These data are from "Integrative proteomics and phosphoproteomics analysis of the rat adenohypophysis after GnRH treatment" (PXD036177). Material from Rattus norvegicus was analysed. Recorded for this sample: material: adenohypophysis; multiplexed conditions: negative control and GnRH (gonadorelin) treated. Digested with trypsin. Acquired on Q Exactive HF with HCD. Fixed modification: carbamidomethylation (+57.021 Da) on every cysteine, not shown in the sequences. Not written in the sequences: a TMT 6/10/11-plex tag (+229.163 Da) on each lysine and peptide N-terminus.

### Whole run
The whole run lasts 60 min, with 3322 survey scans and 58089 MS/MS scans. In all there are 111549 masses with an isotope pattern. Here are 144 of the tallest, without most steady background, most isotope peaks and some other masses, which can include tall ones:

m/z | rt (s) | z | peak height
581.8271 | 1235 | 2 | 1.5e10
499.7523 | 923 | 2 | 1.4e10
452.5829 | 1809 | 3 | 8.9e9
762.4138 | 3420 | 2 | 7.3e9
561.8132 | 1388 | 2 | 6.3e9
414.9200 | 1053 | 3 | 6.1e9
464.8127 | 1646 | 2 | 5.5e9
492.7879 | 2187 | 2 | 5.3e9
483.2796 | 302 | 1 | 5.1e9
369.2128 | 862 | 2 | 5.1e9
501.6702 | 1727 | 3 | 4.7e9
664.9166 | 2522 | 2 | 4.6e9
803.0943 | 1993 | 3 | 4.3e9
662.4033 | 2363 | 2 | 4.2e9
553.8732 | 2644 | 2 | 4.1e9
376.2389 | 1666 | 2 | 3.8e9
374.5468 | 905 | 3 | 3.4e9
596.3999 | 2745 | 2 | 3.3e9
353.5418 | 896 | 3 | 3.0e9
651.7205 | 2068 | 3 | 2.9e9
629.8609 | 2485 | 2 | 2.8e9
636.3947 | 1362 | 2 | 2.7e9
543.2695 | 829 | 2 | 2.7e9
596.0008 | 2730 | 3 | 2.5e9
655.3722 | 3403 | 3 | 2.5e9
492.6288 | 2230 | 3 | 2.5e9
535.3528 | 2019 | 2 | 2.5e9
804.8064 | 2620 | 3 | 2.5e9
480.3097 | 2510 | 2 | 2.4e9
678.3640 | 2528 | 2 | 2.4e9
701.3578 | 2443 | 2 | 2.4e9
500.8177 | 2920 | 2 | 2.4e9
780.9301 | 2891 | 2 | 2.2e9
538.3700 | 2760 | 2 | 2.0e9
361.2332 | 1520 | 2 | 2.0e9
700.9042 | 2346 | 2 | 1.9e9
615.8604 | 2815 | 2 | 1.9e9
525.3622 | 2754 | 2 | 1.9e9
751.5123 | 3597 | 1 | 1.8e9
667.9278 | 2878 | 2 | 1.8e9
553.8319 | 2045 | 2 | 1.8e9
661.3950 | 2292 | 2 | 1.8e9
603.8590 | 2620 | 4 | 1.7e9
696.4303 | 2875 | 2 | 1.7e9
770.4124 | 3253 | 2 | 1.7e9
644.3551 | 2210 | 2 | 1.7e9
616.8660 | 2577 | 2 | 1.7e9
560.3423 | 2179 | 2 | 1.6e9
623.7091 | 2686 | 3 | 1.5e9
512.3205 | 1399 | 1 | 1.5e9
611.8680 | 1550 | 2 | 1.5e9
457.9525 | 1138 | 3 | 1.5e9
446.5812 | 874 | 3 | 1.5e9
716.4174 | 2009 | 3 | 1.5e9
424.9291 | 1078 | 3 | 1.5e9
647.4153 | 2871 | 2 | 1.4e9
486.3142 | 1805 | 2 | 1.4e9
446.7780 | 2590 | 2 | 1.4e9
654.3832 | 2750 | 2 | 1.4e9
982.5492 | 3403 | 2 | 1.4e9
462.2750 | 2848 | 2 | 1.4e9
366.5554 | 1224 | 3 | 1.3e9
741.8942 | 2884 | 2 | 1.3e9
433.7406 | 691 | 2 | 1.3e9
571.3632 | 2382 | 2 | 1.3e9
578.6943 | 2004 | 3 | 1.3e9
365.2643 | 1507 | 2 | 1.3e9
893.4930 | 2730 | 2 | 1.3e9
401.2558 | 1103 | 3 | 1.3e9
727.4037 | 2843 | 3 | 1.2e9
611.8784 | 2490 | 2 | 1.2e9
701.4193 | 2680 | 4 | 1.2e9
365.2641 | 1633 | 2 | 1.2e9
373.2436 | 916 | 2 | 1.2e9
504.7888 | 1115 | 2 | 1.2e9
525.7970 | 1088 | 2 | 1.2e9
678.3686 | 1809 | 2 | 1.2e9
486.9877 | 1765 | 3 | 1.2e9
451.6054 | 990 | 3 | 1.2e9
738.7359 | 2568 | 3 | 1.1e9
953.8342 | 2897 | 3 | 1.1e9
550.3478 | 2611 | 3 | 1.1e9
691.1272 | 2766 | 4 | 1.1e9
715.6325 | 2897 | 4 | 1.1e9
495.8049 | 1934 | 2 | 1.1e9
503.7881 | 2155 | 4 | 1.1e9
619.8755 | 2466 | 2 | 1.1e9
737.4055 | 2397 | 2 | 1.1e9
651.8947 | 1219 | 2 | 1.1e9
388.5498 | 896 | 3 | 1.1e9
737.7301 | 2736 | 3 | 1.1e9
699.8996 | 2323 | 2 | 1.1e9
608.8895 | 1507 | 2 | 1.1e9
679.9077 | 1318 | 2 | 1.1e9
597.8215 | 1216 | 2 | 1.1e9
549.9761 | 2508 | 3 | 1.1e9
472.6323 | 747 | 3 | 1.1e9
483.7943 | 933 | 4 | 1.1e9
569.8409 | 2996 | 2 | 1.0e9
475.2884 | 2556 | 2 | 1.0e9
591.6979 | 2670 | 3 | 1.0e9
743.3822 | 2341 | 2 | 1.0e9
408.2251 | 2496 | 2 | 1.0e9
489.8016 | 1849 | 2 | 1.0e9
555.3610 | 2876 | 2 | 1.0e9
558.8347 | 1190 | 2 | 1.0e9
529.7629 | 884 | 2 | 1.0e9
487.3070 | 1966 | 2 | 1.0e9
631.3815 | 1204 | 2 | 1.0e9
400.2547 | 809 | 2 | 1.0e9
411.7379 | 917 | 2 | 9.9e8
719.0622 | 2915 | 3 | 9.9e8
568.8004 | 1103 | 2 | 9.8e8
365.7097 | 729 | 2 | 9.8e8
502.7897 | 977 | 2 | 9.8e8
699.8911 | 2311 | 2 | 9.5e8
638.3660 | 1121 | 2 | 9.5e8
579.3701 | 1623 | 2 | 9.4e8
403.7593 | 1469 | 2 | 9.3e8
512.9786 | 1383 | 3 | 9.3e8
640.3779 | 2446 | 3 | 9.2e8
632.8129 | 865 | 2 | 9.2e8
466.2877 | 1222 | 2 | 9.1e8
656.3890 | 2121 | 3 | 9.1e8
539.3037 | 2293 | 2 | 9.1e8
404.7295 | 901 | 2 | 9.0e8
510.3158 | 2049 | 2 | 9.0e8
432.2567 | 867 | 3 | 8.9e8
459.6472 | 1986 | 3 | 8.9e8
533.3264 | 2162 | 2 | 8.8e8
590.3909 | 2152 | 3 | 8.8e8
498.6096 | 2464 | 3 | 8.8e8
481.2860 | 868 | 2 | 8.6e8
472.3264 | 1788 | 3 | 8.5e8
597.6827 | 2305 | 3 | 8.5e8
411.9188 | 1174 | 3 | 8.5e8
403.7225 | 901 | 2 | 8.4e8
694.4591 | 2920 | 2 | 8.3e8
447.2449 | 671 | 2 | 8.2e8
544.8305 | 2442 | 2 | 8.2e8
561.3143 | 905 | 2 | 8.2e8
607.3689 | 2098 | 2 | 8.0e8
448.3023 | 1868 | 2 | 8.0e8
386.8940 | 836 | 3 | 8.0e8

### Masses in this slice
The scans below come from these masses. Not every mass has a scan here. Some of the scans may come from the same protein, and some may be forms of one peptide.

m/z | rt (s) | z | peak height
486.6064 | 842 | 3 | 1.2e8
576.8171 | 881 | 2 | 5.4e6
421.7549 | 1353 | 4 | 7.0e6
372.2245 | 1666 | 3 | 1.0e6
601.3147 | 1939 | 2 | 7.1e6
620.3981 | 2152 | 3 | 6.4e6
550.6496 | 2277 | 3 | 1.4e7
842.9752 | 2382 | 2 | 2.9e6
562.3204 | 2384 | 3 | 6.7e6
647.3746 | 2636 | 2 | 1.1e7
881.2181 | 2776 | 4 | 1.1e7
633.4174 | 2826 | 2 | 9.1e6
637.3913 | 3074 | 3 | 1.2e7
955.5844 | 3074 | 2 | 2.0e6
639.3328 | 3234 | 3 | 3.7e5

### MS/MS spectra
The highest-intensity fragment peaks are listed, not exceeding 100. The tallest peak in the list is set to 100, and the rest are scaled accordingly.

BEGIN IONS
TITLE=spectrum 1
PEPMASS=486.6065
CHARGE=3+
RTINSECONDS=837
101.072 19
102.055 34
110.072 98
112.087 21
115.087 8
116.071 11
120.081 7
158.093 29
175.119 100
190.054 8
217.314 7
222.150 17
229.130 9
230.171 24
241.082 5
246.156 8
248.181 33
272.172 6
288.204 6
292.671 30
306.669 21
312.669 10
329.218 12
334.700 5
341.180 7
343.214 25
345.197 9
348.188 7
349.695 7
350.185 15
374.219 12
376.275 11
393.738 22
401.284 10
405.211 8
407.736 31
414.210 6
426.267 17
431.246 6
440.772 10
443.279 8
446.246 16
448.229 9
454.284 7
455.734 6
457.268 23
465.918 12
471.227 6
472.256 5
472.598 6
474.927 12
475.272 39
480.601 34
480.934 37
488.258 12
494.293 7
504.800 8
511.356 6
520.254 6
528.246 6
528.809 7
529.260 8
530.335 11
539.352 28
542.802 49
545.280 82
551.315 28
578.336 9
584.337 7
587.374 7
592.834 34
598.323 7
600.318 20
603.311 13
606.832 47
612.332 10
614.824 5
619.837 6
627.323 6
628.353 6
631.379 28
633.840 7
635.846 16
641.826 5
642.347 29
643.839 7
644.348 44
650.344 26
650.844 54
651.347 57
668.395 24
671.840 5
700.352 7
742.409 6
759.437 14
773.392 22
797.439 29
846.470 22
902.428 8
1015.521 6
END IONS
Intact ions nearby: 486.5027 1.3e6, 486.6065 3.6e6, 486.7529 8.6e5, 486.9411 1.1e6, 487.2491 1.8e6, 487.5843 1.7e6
Leading candidate: SGTHSQTEILR
Confidence in the match: 90%
Source protein: DNA-dependent protein kinase catalytic subunit (Prkdc, D3ZTN0)
Annotation: [(101.072, "imm Q"), (102.055, "imm E"), (110.072, "imm H"), (112.087, "imm R-NH3"), (158.093, "y(1)-NH3"), (175.119, "y(1)"), (230.171, "intact tag"), (288.204, "y(2)"), (306.669, "b(4)++"), (341.180, "b(5)-H2O++"), (350.185, "b(5)++"), (401.284, "y(3)"), (405.211, "b(6)-H2O++"), (414.210, "b(6)++"), (455.734, "b(7)-H2O++"), (457.268, "int(TEIL)"), (475.272, "b(3)"), (480.601, "parent-H2O+++"), (480.934, "parent-H2O+++ isotope"), (520.254, "b(8)-H2O++"), (529.260, "b(8)++"), (530.335, "y(4)"), (584.337, "a(4)"), (612.332, "b(4)"), (631.379, "y(5)"), (642.347, "b(10)++"), (742.409, "y(6)-NH3"), (759.437, "y(6)"), (846.470, "y(7)")]
Another precursor seems to contribute: GRLEEVGNQAR/3 at m/z 486.61, with y(2) 246.156, y(4) 488.258, y(5) 545.280, y(6) 644.348, y(7) 773.392, y(8) 902.428, y(9) 1015.521

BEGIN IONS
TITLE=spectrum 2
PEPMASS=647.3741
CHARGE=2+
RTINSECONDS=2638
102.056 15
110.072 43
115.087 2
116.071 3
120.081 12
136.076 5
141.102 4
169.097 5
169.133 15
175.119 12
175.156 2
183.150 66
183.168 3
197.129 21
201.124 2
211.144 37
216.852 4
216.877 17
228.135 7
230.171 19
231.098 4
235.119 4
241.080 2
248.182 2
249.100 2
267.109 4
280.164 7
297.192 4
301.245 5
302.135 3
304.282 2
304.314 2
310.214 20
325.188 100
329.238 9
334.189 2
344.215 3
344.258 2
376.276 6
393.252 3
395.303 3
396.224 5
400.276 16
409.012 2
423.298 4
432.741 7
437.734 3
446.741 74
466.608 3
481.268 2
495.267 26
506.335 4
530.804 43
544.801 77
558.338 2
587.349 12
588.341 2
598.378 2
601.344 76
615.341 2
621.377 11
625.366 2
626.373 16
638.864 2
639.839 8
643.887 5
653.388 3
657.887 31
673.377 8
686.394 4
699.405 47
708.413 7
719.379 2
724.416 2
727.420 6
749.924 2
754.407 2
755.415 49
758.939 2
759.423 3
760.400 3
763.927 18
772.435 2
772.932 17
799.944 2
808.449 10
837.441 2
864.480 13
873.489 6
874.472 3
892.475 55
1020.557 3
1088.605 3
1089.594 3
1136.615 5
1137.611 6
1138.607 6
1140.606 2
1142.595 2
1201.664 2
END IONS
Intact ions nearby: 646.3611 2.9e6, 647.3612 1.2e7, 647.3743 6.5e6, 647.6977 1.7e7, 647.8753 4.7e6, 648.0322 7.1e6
Leading candidate: NITDSLFVR
Confidence in the match: 90%
Source protein: DNA-dependent protein kinase catalytic subunit (Prkdc, D3ZTN0)
Annotation: [(120.081, "imm F"), (175.119, "y(1)"), (230.171, "intact tag"), (344.215, "b(1)"), (558.338, "b(3)"), (621.377, "y(5)"), (638.864, "parent-NH3++"), (673.377, "b(4)"), (719.379, "y(6)-NH3"), (760.400, "b(5)"), (837.441, "y(7)"), (873.489, "b(6)"), (1020.557, "b(7)")]

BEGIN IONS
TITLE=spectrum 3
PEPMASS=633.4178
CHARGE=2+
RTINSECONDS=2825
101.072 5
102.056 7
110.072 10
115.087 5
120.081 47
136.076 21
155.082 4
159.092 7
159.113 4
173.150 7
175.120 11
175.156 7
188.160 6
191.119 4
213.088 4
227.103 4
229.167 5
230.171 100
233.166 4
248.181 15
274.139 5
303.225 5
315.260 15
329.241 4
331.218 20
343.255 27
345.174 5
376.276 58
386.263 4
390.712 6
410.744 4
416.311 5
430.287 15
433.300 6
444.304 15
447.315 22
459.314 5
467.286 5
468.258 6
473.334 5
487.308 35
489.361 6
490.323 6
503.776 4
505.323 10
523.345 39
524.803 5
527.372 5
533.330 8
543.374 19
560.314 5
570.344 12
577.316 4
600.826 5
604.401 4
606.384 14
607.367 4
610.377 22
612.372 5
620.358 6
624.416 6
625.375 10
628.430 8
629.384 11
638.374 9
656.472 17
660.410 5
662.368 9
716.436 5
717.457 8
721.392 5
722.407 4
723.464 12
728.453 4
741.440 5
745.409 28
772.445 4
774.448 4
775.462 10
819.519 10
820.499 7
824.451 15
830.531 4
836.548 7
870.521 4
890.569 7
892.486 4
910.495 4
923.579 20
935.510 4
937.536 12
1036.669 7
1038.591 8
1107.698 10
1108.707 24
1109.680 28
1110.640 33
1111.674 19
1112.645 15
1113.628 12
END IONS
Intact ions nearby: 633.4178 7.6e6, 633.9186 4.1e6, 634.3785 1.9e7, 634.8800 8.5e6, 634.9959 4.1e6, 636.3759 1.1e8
Leading candidate: LSLLYAK
Confidence in the match: 99%
Source protein: DNA-dependent protein kinase catalytic subunit (Prkdc, D3ZTN0)
Annotation: [(136.076, "imm Y"), (230.171, "intact tag"), (315.260, "a(1)"), (343.255, "b(1)"), (376.276, "y(1)"), (430.287, "b(2)"), (447.315, "y(2)"), (543.374, "b(3)"), (610.377, "y(3)"), (624.416, "parent-H2O++"), (723.464, "y(4)"), (819.519, "b(5)"), (836.548, "y(5)"), (923.579, "y(6)")]

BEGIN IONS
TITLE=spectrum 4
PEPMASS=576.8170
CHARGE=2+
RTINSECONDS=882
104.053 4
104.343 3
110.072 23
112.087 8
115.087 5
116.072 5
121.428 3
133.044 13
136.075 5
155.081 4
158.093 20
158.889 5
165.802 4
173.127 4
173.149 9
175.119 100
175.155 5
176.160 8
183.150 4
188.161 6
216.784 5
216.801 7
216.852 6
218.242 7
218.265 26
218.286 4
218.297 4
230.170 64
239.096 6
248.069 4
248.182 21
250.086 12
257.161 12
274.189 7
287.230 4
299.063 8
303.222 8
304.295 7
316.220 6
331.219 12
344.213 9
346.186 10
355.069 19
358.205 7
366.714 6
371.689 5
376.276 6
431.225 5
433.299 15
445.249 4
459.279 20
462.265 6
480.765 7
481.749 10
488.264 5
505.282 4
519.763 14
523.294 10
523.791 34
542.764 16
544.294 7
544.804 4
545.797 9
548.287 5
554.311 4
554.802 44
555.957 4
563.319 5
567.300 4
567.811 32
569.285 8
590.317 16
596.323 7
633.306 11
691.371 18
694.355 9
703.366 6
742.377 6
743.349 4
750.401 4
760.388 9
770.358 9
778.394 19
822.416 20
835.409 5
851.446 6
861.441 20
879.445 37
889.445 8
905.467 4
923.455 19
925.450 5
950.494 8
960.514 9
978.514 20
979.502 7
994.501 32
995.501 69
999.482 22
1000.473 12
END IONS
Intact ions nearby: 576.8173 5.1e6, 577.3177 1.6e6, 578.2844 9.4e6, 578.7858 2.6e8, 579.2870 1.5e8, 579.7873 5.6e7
Leading candidate: TQMTSTVR
Confidence in the match: 99%
Source protein: DNA-dependent protein kinase catalytic subunit (Prkdc, D3ZTN0)
Annotation: [(104.053, "imm M"), (112.087, "imm R-NH3"), (158.093, "y(1)-NH3"), (175.119, "y(1)"), (230.170, "intact tag"), (257.161, "y(2)-NH3"), (274.189, "y(2)"), (303.222, "a(1)"), (331.219, "b(1)"), (358.205, "y(3)-NH3"), (445.249, "y(4)-NH3"), (459.279, "b(2)"), (462.265, "y(4)"), (563.319, "y(5)"), (567.811, "parent-H2O++"), (590.317, "b(3)"), (691.371, "b(4)"), (694.355, "y(6)"), (750.401, "a(5)"), (760.388, "b(5)-H2O"), (778.394, "b(5)"), (822.416, "y(7)"), (851.446, "a(6)"), (861.441, "b(6)-H2O"), (879.445, "b(6)"), (960.514, "b(7)-H2O"), (978.514, "b(7)")]

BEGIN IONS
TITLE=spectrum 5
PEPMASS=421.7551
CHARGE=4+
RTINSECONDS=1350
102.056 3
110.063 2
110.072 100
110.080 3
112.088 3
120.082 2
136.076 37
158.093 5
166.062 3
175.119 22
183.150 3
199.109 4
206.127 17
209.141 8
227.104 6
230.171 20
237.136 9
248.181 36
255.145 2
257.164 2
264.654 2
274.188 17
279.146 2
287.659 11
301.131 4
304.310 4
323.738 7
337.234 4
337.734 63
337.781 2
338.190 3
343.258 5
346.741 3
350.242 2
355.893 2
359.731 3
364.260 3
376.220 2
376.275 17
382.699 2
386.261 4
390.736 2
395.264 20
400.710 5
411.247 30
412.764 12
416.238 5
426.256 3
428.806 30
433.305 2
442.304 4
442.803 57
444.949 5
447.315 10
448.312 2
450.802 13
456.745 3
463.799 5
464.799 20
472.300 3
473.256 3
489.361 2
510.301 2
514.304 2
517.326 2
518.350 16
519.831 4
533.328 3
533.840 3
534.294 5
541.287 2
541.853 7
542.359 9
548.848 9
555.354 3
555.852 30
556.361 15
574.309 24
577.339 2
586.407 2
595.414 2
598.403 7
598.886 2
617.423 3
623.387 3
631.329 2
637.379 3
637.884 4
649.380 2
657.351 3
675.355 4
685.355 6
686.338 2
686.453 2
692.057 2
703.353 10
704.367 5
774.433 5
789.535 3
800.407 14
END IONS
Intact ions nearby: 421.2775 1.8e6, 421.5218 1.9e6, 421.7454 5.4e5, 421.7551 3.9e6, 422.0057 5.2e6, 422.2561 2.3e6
Leading candidate: SKPLPEYHVR
Confidence in the match: 99%
Source protein: DNA-dependent protein kinase catalytic subunit (Prkdc, D3ZTN0)
Annotation: [(102.056, "imm E"), (110.072, "imm H"), (112.088, "imm R-NH3"), (136.076, "imm Y"), (158.093, "y(1)-NH3"), (175.119, "y(1)"), (199.109, "int(PE-CO)"), (206.127, "y(3)++"), (209.141, "int(HV-CO)"), (227.104, "int(PE)"), (230.171, "intact tag"), (237.136, "int(HV)"), (257.164, "y(2)-NH3"), (274.188, "y(2)"), (279.146, "y(4)-NH3++"), (287.659, "y(4)++"), (301.131, "int(YH)"), (337.734, "b(2)++"), (386.261, "b(3)++"), (400.710, "y(6)++"), (411.247, "y(3)"), (442.803, "b(4)++"), (555.852, "b(6)++"), (574.309, "y(4)"), (637.379, "b(7)++"), (637.884, "b(7)++ isotope"), (703.353, "y(5)"), (800.407, "y(6)")]

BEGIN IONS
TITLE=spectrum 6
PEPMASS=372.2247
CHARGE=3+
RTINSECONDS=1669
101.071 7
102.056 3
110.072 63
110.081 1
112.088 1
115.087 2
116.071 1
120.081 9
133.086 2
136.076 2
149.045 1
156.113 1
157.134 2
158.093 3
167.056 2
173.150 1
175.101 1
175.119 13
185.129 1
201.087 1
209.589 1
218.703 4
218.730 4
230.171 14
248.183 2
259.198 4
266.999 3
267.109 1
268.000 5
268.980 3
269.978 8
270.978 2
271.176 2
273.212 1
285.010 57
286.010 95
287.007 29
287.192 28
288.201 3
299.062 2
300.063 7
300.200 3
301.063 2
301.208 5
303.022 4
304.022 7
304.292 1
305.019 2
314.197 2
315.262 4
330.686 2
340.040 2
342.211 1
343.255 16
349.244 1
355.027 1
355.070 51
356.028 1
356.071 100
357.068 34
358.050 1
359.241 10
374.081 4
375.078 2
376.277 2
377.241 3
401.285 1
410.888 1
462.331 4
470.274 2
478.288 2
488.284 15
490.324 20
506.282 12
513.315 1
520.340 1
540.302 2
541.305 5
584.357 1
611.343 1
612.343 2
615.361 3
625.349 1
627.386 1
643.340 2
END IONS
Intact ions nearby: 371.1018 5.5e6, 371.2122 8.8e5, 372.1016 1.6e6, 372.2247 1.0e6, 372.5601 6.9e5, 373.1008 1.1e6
Leading candidate: IFHEALR
Confidence in the match: 99%
Source protein: Small ribosomal subunit protein uS7m (Mrps7, Q5I0K8)
Annotation: [(102.056, "imm E"), (110.072, "imm H"), (112.088, "imm R-NH3"), (120.081, "imm F"), (158.093, "y(1)-NH3"), (175.119, "y(1)"), (230.171, "intact tag"), (271.176, "y(2)-NH3"), (288.201, "y(2)"), (314.197, "b(3)++"), (315.262, "a(1)"), (342.211, "y(3)-NH3"), (343.255, "b(1)"), (359.241, "y(3)"), (462.331, "a(2)"), (470.274, "y(4)-H2O"), (488.284, "y(4)"), (490.324, "b(2)"), (625.349, "y(5)"), (627.386, "b(3)")]

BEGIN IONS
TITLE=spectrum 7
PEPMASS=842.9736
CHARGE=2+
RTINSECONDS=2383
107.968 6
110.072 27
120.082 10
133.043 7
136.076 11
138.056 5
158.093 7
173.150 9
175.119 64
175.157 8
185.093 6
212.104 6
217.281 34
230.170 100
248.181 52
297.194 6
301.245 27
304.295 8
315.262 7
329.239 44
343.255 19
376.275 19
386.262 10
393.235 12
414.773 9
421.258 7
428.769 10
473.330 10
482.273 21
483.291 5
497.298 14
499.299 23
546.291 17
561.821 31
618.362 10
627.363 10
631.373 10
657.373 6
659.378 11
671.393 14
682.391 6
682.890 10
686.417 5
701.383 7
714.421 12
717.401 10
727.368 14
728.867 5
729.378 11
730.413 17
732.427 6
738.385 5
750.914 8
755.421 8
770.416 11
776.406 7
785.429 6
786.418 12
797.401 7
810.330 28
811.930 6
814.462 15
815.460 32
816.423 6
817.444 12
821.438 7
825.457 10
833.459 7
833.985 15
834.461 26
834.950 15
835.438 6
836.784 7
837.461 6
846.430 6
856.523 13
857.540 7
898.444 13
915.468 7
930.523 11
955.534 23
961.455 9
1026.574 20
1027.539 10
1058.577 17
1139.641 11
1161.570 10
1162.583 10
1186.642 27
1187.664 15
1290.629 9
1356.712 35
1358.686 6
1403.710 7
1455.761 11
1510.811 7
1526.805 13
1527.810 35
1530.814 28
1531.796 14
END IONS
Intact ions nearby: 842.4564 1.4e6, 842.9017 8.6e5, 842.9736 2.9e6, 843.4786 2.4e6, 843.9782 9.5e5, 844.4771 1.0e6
Leading candidate: VGCLASLQQPGGIR
Confidence in the match: 99%
Source protein: DNA-dependent protein kinase catalytic subunit (Prkdc, D3ZTN0)
Annotation: [(133.043, "imm C(cam)"), (158.093, "y(1)-NH3"), (175.119, "y(1)"), (212.104, "int(PGG)"), (230.170, "intact tag"), (301.245, "a(1)"), (329.239, "b(1)"), (386.262, "b(2)"), (482.273, "y(5)-NH3"), (499.299, "y(5)"), (546.291, "b(3)"), (561.821, "y(11)-NH3++"), (627.363, "y(6)"), (659.378, "b(4)"), (730.413, "b(5)"), (738.385, "y(7)-NH3"), (755.421, "y(7)"), (817.444, "b(6)"), (834.461, "parent-NH3++"), (930.523, "b(7)"), (955.534, "y(9)"), (1026.574, "y(10)"), (1058.577, "b(8)"), (1139.641, "y(11)"), (1186.642, "b(9)"), (1356.712, "y(13)"), (1510.811, "b(13)")]

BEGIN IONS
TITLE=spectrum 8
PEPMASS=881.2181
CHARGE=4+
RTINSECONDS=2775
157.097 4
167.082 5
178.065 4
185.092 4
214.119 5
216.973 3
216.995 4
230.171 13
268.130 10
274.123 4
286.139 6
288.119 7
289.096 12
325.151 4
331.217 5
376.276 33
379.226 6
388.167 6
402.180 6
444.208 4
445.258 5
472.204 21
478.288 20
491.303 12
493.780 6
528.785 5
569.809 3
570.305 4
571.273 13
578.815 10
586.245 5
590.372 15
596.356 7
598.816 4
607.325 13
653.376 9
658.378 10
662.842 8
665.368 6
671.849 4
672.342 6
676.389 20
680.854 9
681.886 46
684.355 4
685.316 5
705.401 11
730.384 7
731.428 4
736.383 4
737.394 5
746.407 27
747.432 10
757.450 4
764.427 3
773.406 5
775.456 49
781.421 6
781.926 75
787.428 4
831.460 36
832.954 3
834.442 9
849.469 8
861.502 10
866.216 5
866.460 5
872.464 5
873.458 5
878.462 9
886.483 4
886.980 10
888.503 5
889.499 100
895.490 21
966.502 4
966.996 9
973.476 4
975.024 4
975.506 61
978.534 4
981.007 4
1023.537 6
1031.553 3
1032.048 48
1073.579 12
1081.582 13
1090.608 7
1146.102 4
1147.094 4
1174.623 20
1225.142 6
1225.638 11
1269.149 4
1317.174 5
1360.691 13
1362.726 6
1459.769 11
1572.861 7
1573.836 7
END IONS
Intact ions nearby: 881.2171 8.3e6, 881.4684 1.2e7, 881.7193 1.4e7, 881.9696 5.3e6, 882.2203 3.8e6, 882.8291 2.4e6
Leading candidate: TFPTVNPSTGEVICQVAEGNKEDVDK
Confidence in the match: 99%
Source protein: Aldehyde dehydrogenase, mitochondrial (Aldh2, P11884)
Annotation: [(157.097, "int(PS-CO)"), (167.082, "int(PS-H2O)"), (185.092, "int(PS)"), (214.119, "int(VN)"), (230.171, "intact tag"), (268.130, "int(PST-H2O)"), (274.123, "int(IC)"), (286.139, "int(PST)"), (288.119, "int(TGE)"), (289.096, "int(CQ)"), (331.217, "b(1)"), (376.276, "y(1)"), (388.167, "int(CQV)"), (402.180, "int(ICQ)"), (472.204, "int(PSTGE)"), (478.288, "b(2)"), (491.303, "y(2)"), (571.273, "int(PSTGEV)"), (590.372, "y(3)"), (596.356, "y(6)++"), (653.376, "y(7)++"), (658.378, "b(4)-H2O"), (676.389, "b(4)"), (681.886, "y(8)++"), (705.401, "y(4)"), (746.407, "y(9)++"), (757.450, "b(5)-H2O"), (773.406, "y(10)-NH3++"), (775.456, "b(5)"), (781.926, "y(10)++"), (831.460, "y(11)++"), (834.442, "y(5)"), (861.502, "a(6)"), (878.462, "y(20)+++"), (886.483, "y(12)-H2O++"), (886.980, "y(12)-NH3++"), (889.499, "b(6)"), (895.490, "y(12)++"), (966.502, "y(13)-H2O++"), (966.996, "y(13)-NH3++"), (975.506, "y(13)++"), (1023.537, "y(14)-NH3++"), (1032.048, "y(14)++"), (1073.579, "b(8)"), (1081.582, "y(15)++"), (1146.102, "y(16)++"), (1174.623, "b(9)"), (1225.142, "y(18)++"), (1225.638, "y(18)++ isotope"), (1317.174, "y(20)++"), (1360.691, "b(11)"), (1459.769, "b(12)"), (1572.861, "b(13)")]

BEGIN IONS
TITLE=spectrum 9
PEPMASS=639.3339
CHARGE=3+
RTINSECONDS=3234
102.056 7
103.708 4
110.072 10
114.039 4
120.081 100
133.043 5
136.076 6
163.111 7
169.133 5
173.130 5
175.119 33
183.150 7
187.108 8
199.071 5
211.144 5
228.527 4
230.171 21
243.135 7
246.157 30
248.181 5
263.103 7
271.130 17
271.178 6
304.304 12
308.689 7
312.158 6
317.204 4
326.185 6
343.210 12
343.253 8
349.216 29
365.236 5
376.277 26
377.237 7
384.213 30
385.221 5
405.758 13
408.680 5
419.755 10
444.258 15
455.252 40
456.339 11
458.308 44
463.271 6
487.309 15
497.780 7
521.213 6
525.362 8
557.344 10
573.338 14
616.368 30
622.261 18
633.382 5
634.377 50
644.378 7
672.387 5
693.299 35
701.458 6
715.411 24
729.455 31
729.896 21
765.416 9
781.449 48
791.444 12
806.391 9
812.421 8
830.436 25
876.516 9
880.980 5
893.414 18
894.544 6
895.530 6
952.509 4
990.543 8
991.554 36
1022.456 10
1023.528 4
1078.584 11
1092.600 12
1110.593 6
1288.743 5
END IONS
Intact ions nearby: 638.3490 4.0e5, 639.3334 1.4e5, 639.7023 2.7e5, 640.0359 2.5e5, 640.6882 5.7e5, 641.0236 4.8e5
Leading candidate: SVAFFLESIATCDAR
Confidence in the match: 99%
Source protein: DNA-dependent protein kinase catalytic subunit (Prkdc, D3ZTN0)
Annotation: [(102.056, "imm E"), (120.081, "imm F"), (133.043, "imm C(cam)"), (175.119, "y(1)"), (230.171, "intact tag"), (246.157, "y(2)"), (317.204, "b(1)"), (487.309, "b(3)"), (521.213, "y(4)"), (616.368, "b(4)-H2O"), (622.261, "y(5)"), (634.377, "b(4)"), (693.299, "y(6)"), (781.449, "b(5)"), (806.391, "y(7)"), (876.516, "b(6)-H2O"), (893.414, "y(8)"), (1022.456, "y(9)"), (1092.600, "b(8)-H2O"), (1110.593, "b(8)")]

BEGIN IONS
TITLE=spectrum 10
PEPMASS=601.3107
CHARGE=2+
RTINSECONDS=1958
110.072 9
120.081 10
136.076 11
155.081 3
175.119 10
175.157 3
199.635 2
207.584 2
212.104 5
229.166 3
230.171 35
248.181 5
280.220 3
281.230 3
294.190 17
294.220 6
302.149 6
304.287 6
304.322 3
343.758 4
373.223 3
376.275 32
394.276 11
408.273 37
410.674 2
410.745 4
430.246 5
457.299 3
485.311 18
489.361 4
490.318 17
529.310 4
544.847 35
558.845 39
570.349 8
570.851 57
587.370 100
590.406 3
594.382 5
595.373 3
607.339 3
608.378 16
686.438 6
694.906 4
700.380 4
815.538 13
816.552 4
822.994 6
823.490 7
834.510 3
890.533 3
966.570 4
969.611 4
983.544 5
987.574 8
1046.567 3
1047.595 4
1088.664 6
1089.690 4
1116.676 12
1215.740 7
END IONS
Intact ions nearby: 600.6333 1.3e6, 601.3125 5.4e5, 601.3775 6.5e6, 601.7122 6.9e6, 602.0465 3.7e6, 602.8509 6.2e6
Leading candidate: none found
A peptide near this m/z would explain some peaks: KVEPGFVPNK/3 at m/z 601.38, with y(1) 376.275, y(2) 490.318, y(3) 587.370, y(4) 686.438, b(3) 815.538, y(6) 890.533, b(5) 969.611, b(6) 1116.676

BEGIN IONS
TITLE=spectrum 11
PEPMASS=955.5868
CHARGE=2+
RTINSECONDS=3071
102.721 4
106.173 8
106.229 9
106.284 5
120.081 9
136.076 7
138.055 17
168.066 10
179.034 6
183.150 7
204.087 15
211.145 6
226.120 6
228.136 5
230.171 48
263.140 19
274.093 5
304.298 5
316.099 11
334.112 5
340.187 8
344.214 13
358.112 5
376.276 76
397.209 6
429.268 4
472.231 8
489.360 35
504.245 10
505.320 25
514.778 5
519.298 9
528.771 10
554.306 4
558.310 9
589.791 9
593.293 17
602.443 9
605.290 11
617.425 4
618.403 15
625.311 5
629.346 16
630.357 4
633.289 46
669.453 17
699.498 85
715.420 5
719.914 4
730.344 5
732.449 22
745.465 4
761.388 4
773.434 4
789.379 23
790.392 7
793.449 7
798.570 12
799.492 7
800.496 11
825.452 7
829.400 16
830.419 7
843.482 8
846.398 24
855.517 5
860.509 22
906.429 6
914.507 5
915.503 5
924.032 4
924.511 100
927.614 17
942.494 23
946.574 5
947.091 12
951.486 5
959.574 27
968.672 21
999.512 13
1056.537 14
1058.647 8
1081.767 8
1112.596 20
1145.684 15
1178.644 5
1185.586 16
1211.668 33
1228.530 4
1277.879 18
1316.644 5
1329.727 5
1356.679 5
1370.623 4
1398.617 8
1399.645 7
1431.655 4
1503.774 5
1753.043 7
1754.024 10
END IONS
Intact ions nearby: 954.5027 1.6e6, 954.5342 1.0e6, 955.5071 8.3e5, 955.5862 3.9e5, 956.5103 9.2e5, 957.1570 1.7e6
Leading candidate: NCEPVIGLVPILK
Confidence in the match: 99%
Source protein: Small ribosomal subunit protein uS7m (Mrps7, Q5I0K8)
Annotation: [(230.171, "intact tag"), (344.214, "b(1)"), (376.276, "y(1)"), (489.360, "y(2)"), (504.245, "b(2)"), (602.443, "y(3)"), (605.290, "a(3)"), (633.289, "b(3)"), (699.498, "y(4)"), (730.344, "b(4)"), (798.570, "y(5)"), (942.494, "b(6)"), (946.574, "parent-H2O++"), (968.672, "y(7)"), (999.512, "b(7)"), (1081.767, "y(8)"), (1112.596, "b(8)"), (1211.668, "b(9)"), (1277.879, "y(10)")]

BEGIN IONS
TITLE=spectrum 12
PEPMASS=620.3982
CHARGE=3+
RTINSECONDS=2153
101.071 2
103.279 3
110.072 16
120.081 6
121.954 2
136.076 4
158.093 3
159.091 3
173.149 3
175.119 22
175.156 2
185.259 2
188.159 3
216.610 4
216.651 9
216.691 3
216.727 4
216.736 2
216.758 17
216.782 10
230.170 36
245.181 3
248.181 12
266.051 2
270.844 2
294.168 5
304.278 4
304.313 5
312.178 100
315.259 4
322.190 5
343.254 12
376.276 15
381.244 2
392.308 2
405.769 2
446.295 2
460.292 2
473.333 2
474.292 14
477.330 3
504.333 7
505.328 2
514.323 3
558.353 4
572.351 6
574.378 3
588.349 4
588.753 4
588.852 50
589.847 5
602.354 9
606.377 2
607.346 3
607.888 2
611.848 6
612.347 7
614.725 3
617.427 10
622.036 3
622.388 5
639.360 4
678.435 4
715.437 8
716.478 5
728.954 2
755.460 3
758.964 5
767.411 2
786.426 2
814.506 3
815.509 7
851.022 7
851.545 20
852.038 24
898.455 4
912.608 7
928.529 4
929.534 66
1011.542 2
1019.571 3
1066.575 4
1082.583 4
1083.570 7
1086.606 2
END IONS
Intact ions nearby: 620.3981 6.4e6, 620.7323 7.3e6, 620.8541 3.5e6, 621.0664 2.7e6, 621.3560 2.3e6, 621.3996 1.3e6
Leading candidate: ICSKPVVLQK
Confidence in the match: 75%
Could also be: something unlisted, 25%
Source protein: DNA-dependent protein kinase catalytic subunit (Prkdc, D3ZTN0), if the peptide is right
Annotation: [(101.071, "imm Q"), (230.170, "intact tag"), (315.259, "a(1)"), (343.254, "b(1)"), (376.276, "y(1)"), (474.292, "b(4)++"), (504.333, "y(2)"), (572.351, "b(6)++"), (614.725, "parent-NH3+++"), (617.427, "y(3)"), (678.435, "b(8)++"), (716.478, "y(4)"), (758.964, "y(9)++"), (912.608, "y(6)")]

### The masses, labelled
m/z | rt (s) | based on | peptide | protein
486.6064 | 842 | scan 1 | SGTHSQTEILR | Prkdc
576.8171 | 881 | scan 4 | TQMTSTVR | Prkdc
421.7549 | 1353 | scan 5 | SKPLPEYHVR | Prkdc
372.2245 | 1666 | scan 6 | IFHEALR | Mrps7
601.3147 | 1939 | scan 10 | no label | -
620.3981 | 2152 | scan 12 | ICSKPVVLQK (uncertain) | Prkdc, if the peptide is right
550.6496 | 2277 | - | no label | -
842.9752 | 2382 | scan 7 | VGCLASLQQPGGIR | Prkdc
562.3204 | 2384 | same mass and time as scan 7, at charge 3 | VGCLASLQQPGGIR | Prkdc
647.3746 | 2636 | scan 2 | NITDSLFVR | Prkdc
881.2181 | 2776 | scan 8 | TFPTVNPSTGEVICQVAEGNKEDVDK | Aldh2
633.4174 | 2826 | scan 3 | LSLLYAK | Prkdc
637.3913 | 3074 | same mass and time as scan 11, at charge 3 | NCEPVIGLVPILK | Mrps7
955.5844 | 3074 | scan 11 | NCEPVIGLVPILK | Mrps7
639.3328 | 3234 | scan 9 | SVAFFLESIATCDAR | Prkdc

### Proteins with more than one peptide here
- Scans 1, 2, 3, 4, 5, 7 and 9: 7 peptides of DNA-dependent protein kinase catalytic subunit (Prkdc, D3ZTN0). These scans cover residues 206-213, 1292-1306, 2716-2726, 2738-2744, 2877-2890, 3662-3670 and 3707-3716 of its 4126 residues. Scan 12 may belong here too.
- Scans 6 and 11: 2 peptides of Small ribosomal subunit protein uS7m (Mrps7, Q5I0K8). These scans cover residues 144-163 of its 242 residues.